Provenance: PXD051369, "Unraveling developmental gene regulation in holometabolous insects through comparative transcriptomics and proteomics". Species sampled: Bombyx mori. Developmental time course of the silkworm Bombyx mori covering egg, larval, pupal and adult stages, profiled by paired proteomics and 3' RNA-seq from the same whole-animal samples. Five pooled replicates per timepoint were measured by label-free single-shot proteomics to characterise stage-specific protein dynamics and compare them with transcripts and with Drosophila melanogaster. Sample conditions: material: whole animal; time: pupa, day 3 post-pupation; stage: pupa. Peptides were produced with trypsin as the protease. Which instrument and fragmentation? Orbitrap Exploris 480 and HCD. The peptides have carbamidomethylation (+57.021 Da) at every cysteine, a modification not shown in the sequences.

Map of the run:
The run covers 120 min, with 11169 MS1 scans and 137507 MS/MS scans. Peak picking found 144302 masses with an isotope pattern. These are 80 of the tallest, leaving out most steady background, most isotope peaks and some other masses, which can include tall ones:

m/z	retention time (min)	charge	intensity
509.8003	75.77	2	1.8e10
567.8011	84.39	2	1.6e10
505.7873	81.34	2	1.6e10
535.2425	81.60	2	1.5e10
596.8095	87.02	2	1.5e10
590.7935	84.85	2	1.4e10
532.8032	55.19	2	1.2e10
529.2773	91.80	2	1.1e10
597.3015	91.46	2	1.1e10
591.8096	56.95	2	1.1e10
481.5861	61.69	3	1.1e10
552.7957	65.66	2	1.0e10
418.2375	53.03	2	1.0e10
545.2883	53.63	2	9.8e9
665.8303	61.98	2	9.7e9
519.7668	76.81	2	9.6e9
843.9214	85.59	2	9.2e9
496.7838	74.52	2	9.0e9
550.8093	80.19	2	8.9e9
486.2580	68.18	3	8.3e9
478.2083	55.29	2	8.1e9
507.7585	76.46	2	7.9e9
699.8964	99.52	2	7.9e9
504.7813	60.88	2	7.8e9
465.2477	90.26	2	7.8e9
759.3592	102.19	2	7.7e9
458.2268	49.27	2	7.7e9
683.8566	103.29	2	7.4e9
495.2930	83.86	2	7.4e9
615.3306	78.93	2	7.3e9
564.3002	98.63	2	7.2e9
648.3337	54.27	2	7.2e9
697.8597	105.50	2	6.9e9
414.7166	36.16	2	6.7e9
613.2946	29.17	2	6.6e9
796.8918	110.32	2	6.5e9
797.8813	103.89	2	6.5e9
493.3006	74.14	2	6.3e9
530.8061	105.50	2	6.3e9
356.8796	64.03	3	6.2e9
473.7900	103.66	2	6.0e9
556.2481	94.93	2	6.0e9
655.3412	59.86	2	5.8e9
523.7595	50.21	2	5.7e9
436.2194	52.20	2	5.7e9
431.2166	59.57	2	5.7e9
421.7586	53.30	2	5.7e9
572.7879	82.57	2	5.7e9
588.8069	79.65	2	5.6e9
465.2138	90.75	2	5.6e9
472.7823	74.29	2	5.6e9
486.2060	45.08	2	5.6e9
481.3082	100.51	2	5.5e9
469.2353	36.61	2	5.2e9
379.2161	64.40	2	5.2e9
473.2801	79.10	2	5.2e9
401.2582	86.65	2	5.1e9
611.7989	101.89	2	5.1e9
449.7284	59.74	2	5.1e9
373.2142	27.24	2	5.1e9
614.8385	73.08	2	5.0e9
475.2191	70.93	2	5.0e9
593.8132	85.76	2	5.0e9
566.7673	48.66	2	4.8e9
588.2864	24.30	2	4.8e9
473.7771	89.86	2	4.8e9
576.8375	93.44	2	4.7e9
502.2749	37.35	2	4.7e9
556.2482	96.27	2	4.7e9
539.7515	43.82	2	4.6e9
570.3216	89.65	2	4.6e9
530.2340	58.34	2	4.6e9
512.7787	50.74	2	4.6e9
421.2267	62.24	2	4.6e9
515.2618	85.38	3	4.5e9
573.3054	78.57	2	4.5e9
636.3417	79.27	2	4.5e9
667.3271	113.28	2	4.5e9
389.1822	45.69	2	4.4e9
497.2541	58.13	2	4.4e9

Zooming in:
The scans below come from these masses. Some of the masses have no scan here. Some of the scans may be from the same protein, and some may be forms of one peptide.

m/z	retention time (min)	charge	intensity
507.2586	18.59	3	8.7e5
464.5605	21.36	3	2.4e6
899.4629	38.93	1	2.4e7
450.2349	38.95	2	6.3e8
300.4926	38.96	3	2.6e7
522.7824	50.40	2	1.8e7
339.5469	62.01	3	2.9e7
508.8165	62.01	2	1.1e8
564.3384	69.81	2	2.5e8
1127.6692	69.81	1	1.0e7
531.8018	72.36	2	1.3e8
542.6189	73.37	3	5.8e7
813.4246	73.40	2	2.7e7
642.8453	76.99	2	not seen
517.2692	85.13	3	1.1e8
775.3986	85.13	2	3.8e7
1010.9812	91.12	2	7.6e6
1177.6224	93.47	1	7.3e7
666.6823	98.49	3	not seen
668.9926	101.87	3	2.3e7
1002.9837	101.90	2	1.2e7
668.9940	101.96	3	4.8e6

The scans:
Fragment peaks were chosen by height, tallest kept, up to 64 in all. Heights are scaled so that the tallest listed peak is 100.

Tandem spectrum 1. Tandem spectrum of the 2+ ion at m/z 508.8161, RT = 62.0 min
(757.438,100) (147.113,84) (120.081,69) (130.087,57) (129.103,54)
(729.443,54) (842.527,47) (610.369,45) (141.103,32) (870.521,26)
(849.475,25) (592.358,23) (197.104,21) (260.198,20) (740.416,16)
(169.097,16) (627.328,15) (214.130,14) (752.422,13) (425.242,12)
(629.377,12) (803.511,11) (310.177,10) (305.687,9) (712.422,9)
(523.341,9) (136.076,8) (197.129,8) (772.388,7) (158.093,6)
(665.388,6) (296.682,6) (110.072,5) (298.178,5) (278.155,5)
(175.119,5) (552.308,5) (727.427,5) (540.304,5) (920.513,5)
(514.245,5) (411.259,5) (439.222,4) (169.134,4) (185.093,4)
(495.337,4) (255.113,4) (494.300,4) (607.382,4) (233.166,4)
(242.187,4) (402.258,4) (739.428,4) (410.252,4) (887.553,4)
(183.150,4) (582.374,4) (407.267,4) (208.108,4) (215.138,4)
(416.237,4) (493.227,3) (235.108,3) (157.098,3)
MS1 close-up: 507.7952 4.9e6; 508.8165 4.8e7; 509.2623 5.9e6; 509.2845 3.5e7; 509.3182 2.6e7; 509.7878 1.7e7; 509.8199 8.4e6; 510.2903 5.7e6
Assignments:
m/z 120.081: imm. F
m/z 129.103: y1-H2O+
m/z 130.087: y1-NH3+
m/z 147.113: y1+
m/z 169.134: internal PV-CO
m/z 197.104: b2-NH3+
m/z 197.129: internal PV
m/z 214.130: b2+
m/z 235.108: internal SF
m/z 242.187: y2-H2O+
m/z 260.198: y2+
m/z 296.682: b6-H2O++
m/z 305.687: b6++
m/z 402.258: y7++
m/z 407.267: y3+
m/z 410.252: b4+
m/z 494.300: y4+
m/z 523.341: b5+
m/z 582.374: a6+
m/z 592.358: b6-H2O+
m/z 607.382: y5+
m/z 610.369: b6+
m/z 729.443: a7+
m/z 739.428: b7-H2O+
m/z 740.416: b7-NH3+
m/z 757.438: b7+
m/z 803.511: y7+
m/z 842.527: a8+
m/z 870.521: b8+
Sequences that fit: {"GRPVISFIK": 0.99}
Protein: Dolichyl-diphosphooligosaccharide--protein glycosyltransferase subunit 1 (A0A8R1WP08)

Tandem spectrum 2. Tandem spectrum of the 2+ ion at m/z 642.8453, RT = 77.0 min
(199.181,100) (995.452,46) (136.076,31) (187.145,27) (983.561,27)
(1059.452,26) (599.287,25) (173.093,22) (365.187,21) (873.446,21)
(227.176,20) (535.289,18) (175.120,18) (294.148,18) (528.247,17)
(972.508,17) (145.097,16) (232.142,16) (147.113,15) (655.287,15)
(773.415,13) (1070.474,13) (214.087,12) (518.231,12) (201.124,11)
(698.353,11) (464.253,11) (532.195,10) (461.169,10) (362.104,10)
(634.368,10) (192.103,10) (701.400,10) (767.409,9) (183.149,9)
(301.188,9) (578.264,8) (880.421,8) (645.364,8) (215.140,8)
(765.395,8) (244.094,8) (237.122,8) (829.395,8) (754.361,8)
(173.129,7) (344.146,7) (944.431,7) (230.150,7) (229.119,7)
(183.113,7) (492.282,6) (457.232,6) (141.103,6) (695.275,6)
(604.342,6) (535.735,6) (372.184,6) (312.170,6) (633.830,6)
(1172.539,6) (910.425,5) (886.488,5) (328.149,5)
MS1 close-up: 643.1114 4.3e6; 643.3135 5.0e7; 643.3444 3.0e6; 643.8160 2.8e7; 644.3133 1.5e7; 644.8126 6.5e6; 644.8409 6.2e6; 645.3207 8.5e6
Assignments:
m/z 145.097: a2+
m/z 173.093: b2+
m/z 175.120: y1+
m/z 492.282: y8++
m/z 633.830: prec-H2O++
m/z 645.364: y5+
m/z 773.415: y6+
m/z 886.488: y7+
m/z 983.561: y8+
Sequences that fit: {"TAEPIQLELDR": 0.90}
Protein: UBX domain-containing protein (A0A8R2CA10)
Another precursor seems to contribute: LIDDMVAYAM(ox)K, charge 2, m/z 643.31; its peaks: y1+ 147.113, b2+ 227.176, y2+ 294.148, y3+ 365.187, b4+ 457.232, y4+ 528.247, y5+ 599.287, y6+ 698.353, y7+ 829.395, y8+ 944.431, y9+ 1059.452, y10+ 1172.539

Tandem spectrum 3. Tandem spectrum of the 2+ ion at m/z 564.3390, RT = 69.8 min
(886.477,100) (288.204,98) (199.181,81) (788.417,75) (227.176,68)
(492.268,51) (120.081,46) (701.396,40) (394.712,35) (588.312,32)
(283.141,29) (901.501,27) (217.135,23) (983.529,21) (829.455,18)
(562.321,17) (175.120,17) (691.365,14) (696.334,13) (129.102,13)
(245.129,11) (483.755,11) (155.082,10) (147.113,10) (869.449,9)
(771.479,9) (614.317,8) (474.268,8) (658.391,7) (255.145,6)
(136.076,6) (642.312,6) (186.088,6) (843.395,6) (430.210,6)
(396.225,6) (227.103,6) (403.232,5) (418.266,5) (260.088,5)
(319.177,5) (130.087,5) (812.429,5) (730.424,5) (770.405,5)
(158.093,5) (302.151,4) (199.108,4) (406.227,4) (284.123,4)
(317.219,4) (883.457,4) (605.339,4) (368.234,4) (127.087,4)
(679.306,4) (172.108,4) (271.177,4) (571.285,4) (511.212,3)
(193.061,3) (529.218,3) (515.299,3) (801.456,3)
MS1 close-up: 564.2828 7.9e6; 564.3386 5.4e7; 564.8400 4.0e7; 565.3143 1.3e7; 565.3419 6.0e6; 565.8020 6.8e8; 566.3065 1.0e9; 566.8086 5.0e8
Assignments:
m/z 129.102: y1-H2O+
m/z 130.087: y1-NH3+
m/z 147.113: y1+
m/z 199.181: a2+
m/z 227.176: b2+
m/z 284.123: internal PEG
m/z 317.219: y3+
m/z 394.712: y8++
m/z 418.266: y4+
m/z 562.321: y6+
m/z 691.365: y7+
m/z 770.405: y8-H2O+
m/z 788.417: y8+
m/z 901.501: y9+
Sequences that fit: {"IILPEGSTGIK": 0.99}
Protein: Dolichyl-diphosphooligosaccharide--protein glycosyltransferase subunit 1 (A0A8R1WP08)

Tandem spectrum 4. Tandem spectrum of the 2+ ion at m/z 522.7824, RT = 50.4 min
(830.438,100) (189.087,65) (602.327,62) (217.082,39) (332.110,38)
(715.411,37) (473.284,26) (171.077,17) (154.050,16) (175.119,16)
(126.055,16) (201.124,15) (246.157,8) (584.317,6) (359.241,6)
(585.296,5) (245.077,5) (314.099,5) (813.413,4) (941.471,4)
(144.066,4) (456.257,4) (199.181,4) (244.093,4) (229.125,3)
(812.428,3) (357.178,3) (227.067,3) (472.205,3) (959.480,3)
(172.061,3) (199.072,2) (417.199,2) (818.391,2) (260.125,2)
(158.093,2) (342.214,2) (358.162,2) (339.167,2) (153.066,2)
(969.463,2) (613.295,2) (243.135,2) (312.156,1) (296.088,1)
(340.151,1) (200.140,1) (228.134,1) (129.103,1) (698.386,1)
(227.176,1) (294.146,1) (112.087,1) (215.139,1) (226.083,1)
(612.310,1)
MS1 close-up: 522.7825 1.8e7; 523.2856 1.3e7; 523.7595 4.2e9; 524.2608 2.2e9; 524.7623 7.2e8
Assignments: none
Sequences that fit: not identified
Some peaks fit a peptide that may have been co-isolated: SEDIENLAR, charge 2, m/z 523.76; its peaks: y1+ 175.119, b2+ 217.082, y2+ 246.157, b3+ 332.110, y3+ 359.241, y4+ 473.284, y5+ 602.327, y6+ 715.411, y7+ 830.438, y8+ 959.480

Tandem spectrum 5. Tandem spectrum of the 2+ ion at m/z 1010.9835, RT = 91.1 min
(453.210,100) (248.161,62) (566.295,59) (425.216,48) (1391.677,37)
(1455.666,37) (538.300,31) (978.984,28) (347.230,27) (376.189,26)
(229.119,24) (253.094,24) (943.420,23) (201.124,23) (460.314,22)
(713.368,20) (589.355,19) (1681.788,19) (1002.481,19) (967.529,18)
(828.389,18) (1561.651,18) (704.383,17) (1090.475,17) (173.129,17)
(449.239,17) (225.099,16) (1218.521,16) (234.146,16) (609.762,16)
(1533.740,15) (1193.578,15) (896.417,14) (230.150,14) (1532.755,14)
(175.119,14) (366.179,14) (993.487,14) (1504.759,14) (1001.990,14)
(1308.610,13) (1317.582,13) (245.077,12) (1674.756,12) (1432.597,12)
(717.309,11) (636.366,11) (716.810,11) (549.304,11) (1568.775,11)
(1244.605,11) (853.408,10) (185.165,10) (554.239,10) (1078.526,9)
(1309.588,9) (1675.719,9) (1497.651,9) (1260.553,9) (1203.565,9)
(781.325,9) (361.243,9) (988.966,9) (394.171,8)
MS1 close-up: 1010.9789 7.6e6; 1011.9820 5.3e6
Assignments:
m/z 173.129: a2+
m/z 201.124: b2+
m/z 225.099: internal DH-CO
m/z 229.119: internal ID
m/z 230.150: y2-H2O+
m/z 245.077: internal DE
m/z 248.161: y2+
m/z 253.094: internal DH
m/z 347.230: y3+
m/z 366.179: internal IDH
m/z 376.189: internal IFD
m/z 425.216: a4+
m/z 453.210: b4+
m/z 460.314: y4+
m/z 538.300: a5+
m/z 566.295: b5+
m/z 589.355: y5+
m/z 609.762: b10++
m/z 704.383: y6+
m/z 713.368: b6+
m/z 716.810: b12++
m/z 717.309: b12++ M+1
m/z 781.325: b13++
m/z 828.389: b7+
m/z 853.408: y14++
m/z 943.420: b8+
m/z 978.984: prec-CH4SO++
m/z 1001.990: prec-H2O++
m/z 1002.481: prec-NH3++
m/z 1193.578: y10+
m/z 1218.521: b10+
m/z 1244.605: y11-CH4SO+
m/z 1308.610: y11+
m/z 1317.582: b11+
m/z 1391.677: y12-CH4SO+
m/z 1432.597: b12+
m/z 1455.666: y12+
m/z 1497.651: b13-CH4SO+
m/z 1504.759: y13-CH4SO+
m/z 1561.651: b13+
m/z 1568.775: y13+
m/z 1674.756: b14+
Sequences that fit: {"SIDHIFDDM(ox)QVDELVTK": 0.99}
Protein: Dolichyl-diphosphooligosaccharide--protein glycosyltransferase subunit 1 (A0A8R1WP08)

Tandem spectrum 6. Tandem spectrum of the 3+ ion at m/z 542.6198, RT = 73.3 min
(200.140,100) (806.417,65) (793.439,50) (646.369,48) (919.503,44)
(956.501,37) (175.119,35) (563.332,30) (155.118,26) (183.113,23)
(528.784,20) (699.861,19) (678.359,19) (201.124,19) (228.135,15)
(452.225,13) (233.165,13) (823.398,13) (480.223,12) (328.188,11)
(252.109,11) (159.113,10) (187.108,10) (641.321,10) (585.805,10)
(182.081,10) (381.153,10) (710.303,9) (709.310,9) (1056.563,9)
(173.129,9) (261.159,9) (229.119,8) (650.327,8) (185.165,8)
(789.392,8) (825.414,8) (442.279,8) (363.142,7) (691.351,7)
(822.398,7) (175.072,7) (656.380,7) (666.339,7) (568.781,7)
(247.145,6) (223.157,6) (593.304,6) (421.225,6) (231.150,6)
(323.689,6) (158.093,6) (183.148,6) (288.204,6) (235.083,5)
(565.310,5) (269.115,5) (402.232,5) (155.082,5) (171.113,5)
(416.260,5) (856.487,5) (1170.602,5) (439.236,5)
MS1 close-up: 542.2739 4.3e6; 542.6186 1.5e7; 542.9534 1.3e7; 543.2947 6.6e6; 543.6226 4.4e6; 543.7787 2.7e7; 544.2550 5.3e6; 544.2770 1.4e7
Assignments:
m/z 158.093: y1-NH3+
m/z 175.119: y1+
m/z 200.140: a2+
m/z 201.124: internal VE-CO
m/z 228.135: b2+
m/z 229.119: internal VE
m/z 252.109: internal NH
m/z 288.204: y2+
m/z 363.142: internal ENH-H2O
m/z 381.153: internal ENH
m/z 416.260: y3+
m/z 480.223: internal VENH
m/z 528.784: y8++
m/z 563.332: y4+
m/z 585.805: y9++
m/z 641.321: y10-H2O++
m/z 650.327: y10++
m/z 678.359: y5+
m/z 691.351: y11-NH3++
m/z 699.861: y11++
m/z 789.392: y6-NH3+
m/z 806.417: y6+
m/z 919.503: y7+
m/z 1056.563: y8+
m/z 1170.602: y9+
Sequences that fit: {"NIVENHIQDFQIR": 0.99}
Protein: Dolichyl-diphosphooligosaccharide--protein glycosyltransferase subunit 1 (A0A8R1WP08)
Another precursor seems to contribute: KYFPLNFR, charge 2, m/z 542.80; its peaks: b3+ 439.236, y5+ 646.369, y6+ 793.439, y7+ 956.501

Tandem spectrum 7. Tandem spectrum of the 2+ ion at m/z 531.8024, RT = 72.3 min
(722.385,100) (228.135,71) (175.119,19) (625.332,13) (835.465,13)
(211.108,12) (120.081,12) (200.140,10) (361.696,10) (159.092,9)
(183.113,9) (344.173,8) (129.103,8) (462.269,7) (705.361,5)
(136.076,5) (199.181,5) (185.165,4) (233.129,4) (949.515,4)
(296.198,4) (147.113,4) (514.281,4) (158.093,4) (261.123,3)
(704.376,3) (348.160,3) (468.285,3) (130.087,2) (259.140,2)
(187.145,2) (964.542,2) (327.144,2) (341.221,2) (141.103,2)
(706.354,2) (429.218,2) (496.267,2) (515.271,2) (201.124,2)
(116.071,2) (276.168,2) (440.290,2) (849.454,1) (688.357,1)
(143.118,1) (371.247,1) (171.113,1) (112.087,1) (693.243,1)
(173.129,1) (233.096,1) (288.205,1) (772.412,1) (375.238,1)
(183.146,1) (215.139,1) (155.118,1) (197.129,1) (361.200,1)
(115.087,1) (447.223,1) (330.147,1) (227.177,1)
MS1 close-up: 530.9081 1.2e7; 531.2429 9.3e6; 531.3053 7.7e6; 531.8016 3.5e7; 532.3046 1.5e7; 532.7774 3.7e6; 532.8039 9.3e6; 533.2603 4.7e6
Assignments:
m/z 112.087: imm. R-NH3
m/z 136.076: imm. Y
m/z 158.093: y1-NH3+
m/z 173.129: internal VT-CO
m/z 175.119: y1+
m/z 183.113: internal VT-H2O
m/z 200.140: a2+
m/z 201.124: internal VT
m/z 211.108: b2-NH3+
m/z 228.135: b2+
m/z 233.129: internal PY-CO
m/z 259.140: y2-NH3+
m/z 261.123: internal PY
m/z 276.168: y2+
m/z 341.221: b3+
m/z 361.696: y6++
m/z 375.238: y3+
m/z 447.223: internal PYSV
m/z 462.269: y4+
m/z 625.332: y5+
m/z 704.376: y6-H2O+
m/z 705.361: y6-NH3+
m/z 722.385: y6+
m/z 835.465: y7+
m/z 949.515: y8+
Sequences that fit: {"LNIPYSVTR": 0.99}
Protein: Dolichyl-diphosphooligosaccharide--protein glycosyltransferase subunit 1 (A0A8R1WP08)

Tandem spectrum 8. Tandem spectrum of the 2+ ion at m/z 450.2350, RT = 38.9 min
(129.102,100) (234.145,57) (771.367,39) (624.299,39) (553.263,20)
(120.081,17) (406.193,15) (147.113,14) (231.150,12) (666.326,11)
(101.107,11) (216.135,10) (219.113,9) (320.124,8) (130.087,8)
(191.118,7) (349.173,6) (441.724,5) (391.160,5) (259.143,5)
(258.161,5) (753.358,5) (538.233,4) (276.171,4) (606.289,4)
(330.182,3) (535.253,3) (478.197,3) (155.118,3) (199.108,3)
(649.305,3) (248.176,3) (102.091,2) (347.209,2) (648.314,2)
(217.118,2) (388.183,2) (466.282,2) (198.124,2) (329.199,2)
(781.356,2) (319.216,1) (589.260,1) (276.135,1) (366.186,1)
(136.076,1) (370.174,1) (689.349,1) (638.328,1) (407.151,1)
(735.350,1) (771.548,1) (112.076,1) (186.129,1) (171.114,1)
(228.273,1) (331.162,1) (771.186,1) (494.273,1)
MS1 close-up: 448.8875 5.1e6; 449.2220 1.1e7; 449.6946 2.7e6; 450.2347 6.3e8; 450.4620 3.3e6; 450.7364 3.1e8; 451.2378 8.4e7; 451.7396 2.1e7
Assignments:
m/z 101.107: a1+
m/z 120.081: imm. F
m/z 129.102: y1-H2O+
m/z 130.087: y1-NH3+
m/z 147.113: y1+
m/z 276.135: b2+
m/z 276.171: y2-H2O+
m/z 331.162: internal DSK
m/z 391.160: b3+
m/z 441.724: prec-NH3++
m/z 478.197: b4+
m/z 589.260: b5-NH3+
m/z 606.289: b5+
m/z 735.350: b6-H2O+
m/z 753.358: b6+
m/z 771.367: y6+
Sequences that fit: {"KM(ox)DSKFK": 0.85}
Protein: Homeobox domain-containing protein (A0A8R2ARJ0)

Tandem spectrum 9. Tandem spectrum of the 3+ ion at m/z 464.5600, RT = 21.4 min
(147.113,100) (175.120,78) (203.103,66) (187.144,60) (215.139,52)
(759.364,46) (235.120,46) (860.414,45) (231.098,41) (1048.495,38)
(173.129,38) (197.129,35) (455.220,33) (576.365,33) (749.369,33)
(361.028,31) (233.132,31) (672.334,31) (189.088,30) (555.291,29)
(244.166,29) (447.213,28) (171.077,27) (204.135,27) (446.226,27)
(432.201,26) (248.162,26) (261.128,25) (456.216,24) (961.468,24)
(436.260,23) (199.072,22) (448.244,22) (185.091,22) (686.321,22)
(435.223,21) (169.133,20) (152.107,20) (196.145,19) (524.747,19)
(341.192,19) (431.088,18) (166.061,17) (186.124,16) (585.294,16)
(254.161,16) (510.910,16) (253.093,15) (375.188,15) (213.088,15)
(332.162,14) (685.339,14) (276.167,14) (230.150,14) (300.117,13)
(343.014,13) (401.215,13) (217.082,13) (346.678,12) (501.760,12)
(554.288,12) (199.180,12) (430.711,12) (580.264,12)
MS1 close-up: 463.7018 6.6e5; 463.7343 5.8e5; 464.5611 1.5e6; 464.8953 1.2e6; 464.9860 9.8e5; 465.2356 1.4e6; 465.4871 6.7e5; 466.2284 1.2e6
Assignments:
m/z 147.113: y1+
m/z 187.144: a2+
m/z 197.129: b2-H2O+
m/z 215.139: b2+
m/z 430.711: y8++
m/z 448.244: y4+
m/z 524.747: y10++
m/z 580.264: y11-H2O++
m/z 585.294: y5+
m/z 672.334: y6+
m/z 759.364: y7+
m/z 860.414: y8+
m/z 961.468: y9+
m/z 1048.495: y10+
Sequences that fit: {"LTESTTSSHDSVK": 0.99}
Protein: UBX domain-containing protein (A0A8R2CA10)

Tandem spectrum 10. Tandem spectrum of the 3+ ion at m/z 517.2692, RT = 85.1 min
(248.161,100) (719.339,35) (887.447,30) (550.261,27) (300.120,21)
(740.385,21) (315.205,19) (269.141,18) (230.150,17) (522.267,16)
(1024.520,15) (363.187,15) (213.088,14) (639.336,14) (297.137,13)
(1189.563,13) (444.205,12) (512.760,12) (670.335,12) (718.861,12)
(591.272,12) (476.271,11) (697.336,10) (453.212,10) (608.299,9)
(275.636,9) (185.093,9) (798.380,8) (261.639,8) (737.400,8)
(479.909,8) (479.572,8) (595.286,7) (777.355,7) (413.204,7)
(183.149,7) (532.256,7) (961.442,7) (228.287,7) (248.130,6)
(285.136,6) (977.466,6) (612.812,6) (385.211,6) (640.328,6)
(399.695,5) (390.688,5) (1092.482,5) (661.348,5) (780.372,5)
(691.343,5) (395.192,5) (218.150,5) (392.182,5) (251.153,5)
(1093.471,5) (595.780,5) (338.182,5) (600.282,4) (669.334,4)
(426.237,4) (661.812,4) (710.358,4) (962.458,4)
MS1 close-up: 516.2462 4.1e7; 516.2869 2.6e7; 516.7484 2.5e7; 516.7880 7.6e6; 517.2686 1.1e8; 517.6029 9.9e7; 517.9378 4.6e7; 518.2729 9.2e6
Assignments:
m/z 183.149: a2+
m/z 230.150: y2-H2O+
m/z 248.161: y2+
m/z 300.120: internal PDS
m/z 338.182: internal SLH
m/z 363.187: y3+
m/z 385.211: a4+
m/z 392.182: internal YLD
m/z 395.192: b4-H2O+
m/z 413.204: b4+
m/z 453.212: internal DSLH
m/z 476.271: y4+
m/z 479.572: y12+++
m/z 479.909: y12+++ M+1
m/z 512.760: y8++
m/z 550.261: internal PDSLH
m/z 612.812: y10++
m/z 639.336: y5+
m/z 661.812: y11-NH3++
m/z 670.335: y11++
m/z 697.336: internal PDSLHF
m/z 718.861: y12++
m/z 740.385: y6+
m/z 887.447: y7+
m/z 1024.520: y8+
Sequences that fit: {"LPDSLHFTYLDTK": 0.99}
Protein: Dolichyl-diphosphooligosaccharide--protein glycosyltransferase subunit 1 (A0A8R1WP08)

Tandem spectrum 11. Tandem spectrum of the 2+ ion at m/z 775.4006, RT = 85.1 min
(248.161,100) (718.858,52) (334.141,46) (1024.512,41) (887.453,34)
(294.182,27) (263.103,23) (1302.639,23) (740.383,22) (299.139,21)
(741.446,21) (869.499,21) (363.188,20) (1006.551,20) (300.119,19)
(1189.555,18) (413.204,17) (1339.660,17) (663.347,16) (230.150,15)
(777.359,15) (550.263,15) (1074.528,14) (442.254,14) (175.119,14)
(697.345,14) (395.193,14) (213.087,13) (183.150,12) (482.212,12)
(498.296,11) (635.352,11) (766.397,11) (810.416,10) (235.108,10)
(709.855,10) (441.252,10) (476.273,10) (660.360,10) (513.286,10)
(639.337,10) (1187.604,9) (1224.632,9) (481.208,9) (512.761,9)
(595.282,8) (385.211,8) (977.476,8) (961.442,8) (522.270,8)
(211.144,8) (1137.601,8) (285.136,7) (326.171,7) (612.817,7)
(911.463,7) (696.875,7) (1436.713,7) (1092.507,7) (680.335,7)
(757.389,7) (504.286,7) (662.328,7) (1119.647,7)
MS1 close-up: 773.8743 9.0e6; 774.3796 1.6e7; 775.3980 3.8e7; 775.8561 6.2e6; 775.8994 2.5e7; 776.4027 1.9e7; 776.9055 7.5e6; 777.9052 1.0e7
The same neutral mass as scan 10, at another charge and at about the same time. Recurring here: scan 10's y4+, y5+, y6+, y7+, y8+, y8++, y10++ and y12++.
Assignments:
m/z 183.150: a2+
m/z 211.144: b2+
m/z 213.087: internal PD
m/z 230.150: y2-H2O+
m/z 248.161: y2+
m/z 285.136: internal HF
m/z 300.119: internal PDS
m/z 326.171: b3+
m/z 363.188: y3+
m/z 385.211: a4+
m/z 395.193: b4-H2O+
m/z 413.204: b4+
m/z 476.273: y4+
m/z 512.761: y8++
m/z 550.263: internal PDSLH
m/z 612.817: y10++
m/z 635.352: a6+
m/z 639.337: y5+
m/z 663.347: b6+
m/z 709.855: y12-H2O++
m/z 718.858: y12++
m/z 740.383: y6+
m/z 766.397: prec-H2O++
m/z 810.416: b7+
m/z 887.453: y7+
m/z 911.463: b8+
m/z 1024.512: y8+
m/z 1074.528: b9+
m/z 1137.601: y9+
m/z 1187.604: b10+
m/z 1224.632: y10+
m/z 1302.639: b11+
m/z 1339.660: y11+
m/z 1436.713: y12+
Sequences that fit: {"LPDSLHFTYLDTK": 0.99}
Protein: Dolichyl-diphosphooligosaccharide--protein glycosyltransferase subunit 1 (A0A8R1WP08)

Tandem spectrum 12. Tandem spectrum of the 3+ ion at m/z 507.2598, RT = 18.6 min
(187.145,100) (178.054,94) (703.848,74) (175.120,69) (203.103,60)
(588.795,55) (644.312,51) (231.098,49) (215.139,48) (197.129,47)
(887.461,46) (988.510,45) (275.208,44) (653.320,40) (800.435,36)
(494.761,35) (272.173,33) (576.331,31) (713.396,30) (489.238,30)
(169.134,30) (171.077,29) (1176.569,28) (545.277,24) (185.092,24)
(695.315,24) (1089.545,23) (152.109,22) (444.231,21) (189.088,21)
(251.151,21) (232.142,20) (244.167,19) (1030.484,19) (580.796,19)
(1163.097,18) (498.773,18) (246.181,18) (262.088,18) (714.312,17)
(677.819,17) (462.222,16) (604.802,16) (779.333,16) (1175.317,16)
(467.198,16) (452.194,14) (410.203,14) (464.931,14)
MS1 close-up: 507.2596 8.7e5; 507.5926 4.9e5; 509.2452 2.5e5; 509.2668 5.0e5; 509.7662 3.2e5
Compared with scan 9, the neutral mass is about 128.10 Da heavier. The peaks in common include that scan's b2+. Moved by the same mass: that scan's y1+ to 275.208 (y2+ here), y4+ to 576.331 (y5+ here), y5+ to 713.396 (y6+ here), y6+ to 800.435 (y7+ here), y7+ to 887.461 (y8+ here).
Assignments:
m/z 171.077: internal ST-H2O
m/z 185.092: internal TT-H2O
m/z 187.145: a2+
m/z 189.088: internal ST
m/z 197.129: b2-H2O+
m/z 203.103: internal TT
m/z 215.139: b2+
m/z 231.098: internal TE
m/z 275.208: y2+
m/z 444.231: y8++
m/z 494.761: y9++
m/z 545.277: y10++
m/z 576.331: y5+
m/z 588.795: y11++
m/z 644.312: y12-H2O++
m/z 653.320: y12++
m/z 695.315: y13-NH3++
m/z 703.848: y13++
m/z 713.396: y6+
m/z 800.435: y7+
m/z 887.461: y8+
m/z 988.510: y9+
m/z 1089.545: y10+
m/z 1176.569: y11+
Sequences that fit: {"LTESTTSSHDSVKK": 0.99}
Protein: UBX domain-containing protein (A0A8R2CA10)

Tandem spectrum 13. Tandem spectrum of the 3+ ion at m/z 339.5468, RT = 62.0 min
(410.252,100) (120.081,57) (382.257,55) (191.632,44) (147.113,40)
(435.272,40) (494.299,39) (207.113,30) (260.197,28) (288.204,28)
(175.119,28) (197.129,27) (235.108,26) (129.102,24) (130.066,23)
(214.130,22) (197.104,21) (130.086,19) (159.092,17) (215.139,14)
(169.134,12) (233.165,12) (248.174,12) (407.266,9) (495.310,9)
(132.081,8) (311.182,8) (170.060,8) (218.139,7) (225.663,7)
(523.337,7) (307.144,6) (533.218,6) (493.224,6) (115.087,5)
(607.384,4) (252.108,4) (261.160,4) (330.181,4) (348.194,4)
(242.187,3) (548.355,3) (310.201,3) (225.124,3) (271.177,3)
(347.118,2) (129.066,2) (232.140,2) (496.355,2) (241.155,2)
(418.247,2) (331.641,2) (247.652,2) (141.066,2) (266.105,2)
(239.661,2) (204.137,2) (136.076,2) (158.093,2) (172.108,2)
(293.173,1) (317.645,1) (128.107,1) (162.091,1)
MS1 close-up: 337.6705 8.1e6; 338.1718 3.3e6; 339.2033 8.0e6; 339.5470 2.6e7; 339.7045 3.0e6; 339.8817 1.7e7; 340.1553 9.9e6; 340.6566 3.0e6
Same neutral mass as scan 1, in a different charge state and at about the same time. The peaks in common include that scan's b2+, b4+, b5+, y1+, y2+, y3+, y4+ and y5+.
Assignments:
m/z 120.081: imm. F
m/z 129.102: y1-H2O+
m/z 130.086: y1-NH3+
m/z 147.113: y1+
m/z 169.134: internal PV-CO
m/z 197.104: b2-NH3+
m/z 197.129: internal PV
m/z 204.137: y3++
m/z 207.113: internal SF-CO
m/z 214.130: b2+
m/z 233.165: internal FI-CO
m/z 235.108: internal SF
m/z 242.187: y2-H2O+
m/z 247.652: y4++
m/z 260.197: y2+
m/z 261.160: internal FI
m/z 293.173: b3-H2O+
m/z 311.182: b3+
m/z 330.181: internal ISF-H2O
m/z 348.194: internal ISF
m/z 382.257: a4+
m/z 407.266: y3+
m/z 410.252: b4+
m/z 494.299: y4+
m/z 523.337: b5+
m/z 607.384: y5+
Sequences that fit: {"GRPVISFIK": 0.99}
Protein: Dolichyl-diphosphooligosaccharide--protein glycosyltransferase subunit 1 (A0A8R1WP08)

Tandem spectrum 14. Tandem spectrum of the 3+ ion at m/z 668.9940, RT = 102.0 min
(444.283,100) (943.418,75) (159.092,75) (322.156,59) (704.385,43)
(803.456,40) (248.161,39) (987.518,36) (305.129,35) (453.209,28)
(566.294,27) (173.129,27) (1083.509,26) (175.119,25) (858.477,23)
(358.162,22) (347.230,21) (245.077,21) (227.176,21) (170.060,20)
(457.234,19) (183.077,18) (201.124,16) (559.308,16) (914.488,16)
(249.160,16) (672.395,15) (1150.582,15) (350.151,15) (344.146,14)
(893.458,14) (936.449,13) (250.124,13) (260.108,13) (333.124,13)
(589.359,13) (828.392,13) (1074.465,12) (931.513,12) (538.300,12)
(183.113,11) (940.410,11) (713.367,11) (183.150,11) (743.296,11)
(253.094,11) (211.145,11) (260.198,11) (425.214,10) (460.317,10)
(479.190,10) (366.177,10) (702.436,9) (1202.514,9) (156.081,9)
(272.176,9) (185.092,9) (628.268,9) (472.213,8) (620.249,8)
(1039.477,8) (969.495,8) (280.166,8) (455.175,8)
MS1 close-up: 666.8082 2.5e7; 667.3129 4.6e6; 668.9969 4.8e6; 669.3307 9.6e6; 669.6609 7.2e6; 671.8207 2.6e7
Relative to scan 5, this peptide measures about 15.99 Da lighter. Recurring here: that scan's b6+, b7+, b8+, y2+, y3+, y4+, y5+ and y6+. Shifted by that mass: that scan's b10+ to 1202.514.
Assignments:
m/z 173.129: a2+
m/z 183.113: b2-H2O+
m/z 201.124: b2+
m/z 248.161: y2+
m/z 344.146: internal VDE
m/z 347.230: y3+
m/z 358.162: internal DEL
m/z 366.177: internal IDH
m/z 425.214: a4+
m/z 453.209: b4+
m/z 457.234: internal VDEL
m/z 460.317: y4+
m/z 472.213: b8++
m/z 538.300: a5+
m/z 566.294: b5+
m/z 589.359: y5+
m/z 704.385: y6+
m/z 713.367: b6+
m/z 803.456: y7+
m/z 828.392: b7+
m/z 914.488: y8-NH3+
m/z 931.513: y8+
m/z 943.418: b8+
m/z 1074.465: b9+
m/z 1202.514: b10+
Sequences that fit: {"SIDHIFDDMQVDELVTK": 0.99}
Protein: Dolichyl-diphosphooligosaccharide--protein glycosyltransferase subunit 1 (A0A8R1WP08)

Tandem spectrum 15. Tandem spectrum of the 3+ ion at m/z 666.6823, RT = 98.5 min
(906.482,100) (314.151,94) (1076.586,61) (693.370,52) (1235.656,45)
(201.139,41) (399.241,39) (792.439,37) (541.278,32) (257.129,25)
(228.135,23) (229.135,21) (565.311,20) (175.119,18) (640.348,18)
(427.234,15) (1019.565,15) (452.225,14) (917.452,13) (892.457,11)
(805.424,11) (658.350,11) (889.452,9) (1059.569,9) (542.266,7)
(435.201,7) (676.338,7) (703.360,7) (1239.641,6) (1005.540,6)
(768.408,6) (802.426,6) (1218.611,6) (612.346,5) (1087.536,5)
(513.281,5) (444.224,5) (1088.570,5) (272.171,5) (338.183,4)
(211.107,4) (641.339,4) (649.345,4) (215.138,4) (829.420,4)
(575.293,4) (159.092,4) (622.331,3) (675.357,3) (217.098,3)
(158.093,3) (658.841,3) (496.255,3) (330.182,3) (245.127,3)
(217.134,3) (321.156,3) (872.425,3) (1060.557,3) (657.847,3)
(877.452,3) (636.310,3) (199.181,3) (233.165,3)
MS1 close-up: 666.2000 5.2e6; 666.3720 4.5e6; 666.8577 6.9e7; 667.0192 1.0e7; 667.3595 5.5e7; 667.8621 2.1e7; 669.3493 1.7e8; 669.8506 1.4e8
Assignments:
m/z 158.093: y1-NH3+
m/z 175.119: y1+
m/z 211.107: b2-NH3+
m/z 217.134: y3-NH3++
m/z 228.135: b2+
m/z 612.346: b6+
m/z 805.424: y6+
m/z 829.420: y14++
m/z 877.452: y15-NH3++
m/z 892.457: y7+
m/z 1005.540: y8+
m/z 1076.586: y9+
m/z 1088.570: b10-H2O+
m/z 1239.641: y10+
Sequences that fit: {"VQLPSSFYALSPEEFKR": 0.99}
Protein: UBX domain-containing protein (A0A8R2CA10)

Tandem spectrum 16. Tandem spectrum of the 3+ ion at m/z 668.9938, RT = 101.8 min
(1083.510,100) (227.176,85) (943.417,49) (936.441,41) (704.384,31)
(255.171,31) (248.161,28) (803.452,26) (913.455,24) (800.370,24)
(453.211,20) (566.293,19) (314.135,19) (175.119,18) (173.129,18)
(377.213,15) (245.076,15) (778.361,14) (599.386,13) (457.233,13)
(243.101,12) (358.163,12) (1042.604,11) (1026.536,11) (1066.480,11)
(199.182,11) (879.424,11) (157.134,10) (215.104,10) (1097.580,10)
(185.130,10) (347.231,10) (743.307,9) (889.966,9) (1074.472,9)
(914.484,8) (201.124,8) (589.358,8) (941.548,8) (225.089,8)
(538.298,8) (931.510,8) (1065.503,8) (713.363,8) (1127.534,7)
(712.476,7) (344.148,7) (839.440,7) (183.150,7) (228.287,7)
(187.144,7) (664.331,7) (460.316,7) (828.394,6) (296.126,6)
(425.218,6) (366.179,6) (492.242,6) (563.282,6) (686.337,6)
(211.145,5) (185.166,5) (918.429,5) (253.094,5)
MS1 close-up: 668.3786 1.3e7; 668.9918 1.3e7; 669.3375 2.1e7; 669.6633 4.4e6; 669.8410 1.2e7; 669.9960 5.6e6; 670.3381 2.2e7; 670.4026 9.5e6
Same precursor as scan 14 and at about the same time. The peaks in common include that scan's b8+, y2+, y3+, y4+, y5+, y6+, y7+ and y8+.
Assignments:
m/z 173.129: a2+
m/z 201.124: b2+
m/z 248.161: y2+
m/z 344.148: internal VDE
m/z 347.231: y3+
m/z 358.163: internal DEL
m/z 366.179: internal IDH
m/z 425.218: a4+
m/z 453.211: b4+
m/z 457.233: internal VDEL
m/z 460.316: y4+
m/z 538.298: a5+
m/z 566.293: b5+
m/z 589.358: y5+
m/z 704.384: y6+
m/z 713.363: b6+
m/z 803.452: y7+
m/z 828.394: b7+
m/z 914.484: y8-NH3+
m/z 931.510: y8+
m/z 943.417: b8+
Sequences that fit: {"SIDHIFDDMQVDELVTK": 0.99}
Protein: Dolichyl-diphosphooligosaccharide--protein glycosyltransferase subunit 1 (A0A8R1WP08)

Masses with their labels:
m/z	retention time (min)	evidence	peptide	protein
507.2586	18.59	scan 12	LTESTTSSHDSVKK	UBX domain-containing protein (A0A8R2CA10)
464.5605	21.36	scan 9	LTESTTSSHDSVK	UBX domain-containing protein (A0A8R2CA10)
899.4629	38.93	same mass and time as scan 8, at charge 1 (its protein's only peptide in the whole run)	KM(ox)DSKFK	Homeobox domain-containing protein (A0A8R2ARJ0) (rests on one peptide)
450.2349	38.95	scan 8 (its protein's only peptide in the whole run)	KM(ox)DSKFK	Homeobox domain-containing protein (A0A8R2ARJ0) (rests on one peptide)
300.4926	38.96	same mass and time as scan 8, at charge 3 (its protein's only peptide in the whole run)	KM(ox)DSKFK	Homeobox domain-containing protein (A0A8R2ARJ0) (rests on one peptide)
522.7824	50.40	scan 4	unassigned	-
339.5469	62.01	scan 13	GRPVISFIK	Dolichyl-diphosphooligosaccharide--protein glycosyltransferase subunit 1 (A0A8R1WP08)
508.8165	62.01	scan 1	GRPVISFIK	Dolichyl-diphosphooligosaccharide--protein glycosyltransferase subunit 1 (A0A8R1WP08)
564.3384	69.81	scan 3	IILPEGSTGIK	Dolichyl-diphosphooligosaccharide--protein glycosyltransferase subunit 1 (A0A8R1WP08)
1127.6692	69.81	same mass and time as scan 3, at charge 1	IILPEGSTGIK	Dolichyl-diphosphooligosaccharide--protein glycosyltransferase subunit 1 (A0A8R1WP08)
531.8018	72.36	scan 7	LNIPYSVTR	Dolichyl-diphosphooligosaccharide--protein glycosyltransferase subunit 1 (A0A8R1WP08)
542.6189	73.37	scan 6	NIVENHIQDFQIR	Dolichyl-diphosphooligosaccharide--protein glycosyltransferase subunit 1 (A0A8R1WP08)
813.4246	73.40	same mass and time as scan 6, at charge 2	NIVENHIQDFQIR	Dolichyl-diphosphooligosaccharide--protein glycosyltransferase subunit 1 (A0A8R1WP08)
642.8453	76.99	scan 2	TAEPIQLELDR	UBX domain-containing protein (A0A8R2CA10)
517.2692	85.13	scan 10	LPDSLHFTYLDTK	Dolichyl-diphosphooligosaccharide--protein glycosyltransferase subunit 1 (A0A8R1WP08)
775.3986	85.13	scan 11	LPDSLHFTYLDTK	Dolichyl-diphosphooligosaccharide--protein glycosyltransferase subunit 1 (A0A8R1WP08)
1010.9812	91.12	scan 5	SIDHIFDDM(ox)QVDELVTK	Dolichyl-diphosphooligosaccharide--protein glycosyltransferase subunit 1 (A0A8R1WP08)
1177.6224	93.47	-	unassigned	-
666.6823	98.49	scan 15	VQLPSSFYALSPEEFKR	UBX domain-containing protein (A0A8R2CA10)
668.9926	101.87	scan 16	SIDHIFDDMQVDELVTK	Dolichyl-diphosphooligosaccharide--protein glycosyltransferase subunit 1 (A0A8R1WP08)
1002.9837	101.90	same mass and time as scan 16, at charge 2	SIDHIFDDMQVDELVTK	Dolichyl-diphosphooligosaccharide--protein glycosyltransferase subunit 1 (A0A8R1WP08)
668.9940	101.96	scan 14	SIDHIFDDMQVDELVTK	Dolichyl-diphosphooligosaccharide--protein glycosyltransferase subunit 1 (A0A8R1WP08)

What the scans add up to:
- Scans 1, 3, 5, 6, 7, 10, 11, 13, 14 and 16: 6 peptides of Dolichyl-diphosphooligosaccharide--protein glycosyltransferase subunit 1 (A0A8R1WP08). These scans cover residues 353-411 and 413-425 of its 468 residues.
- Scans 2, 9, 12 and 15: 4 peptides of UBX domain-containing protein (A0A8R2CA10). These scans cover residues 27-40, 264-274 and 288-304 of its 443 residues.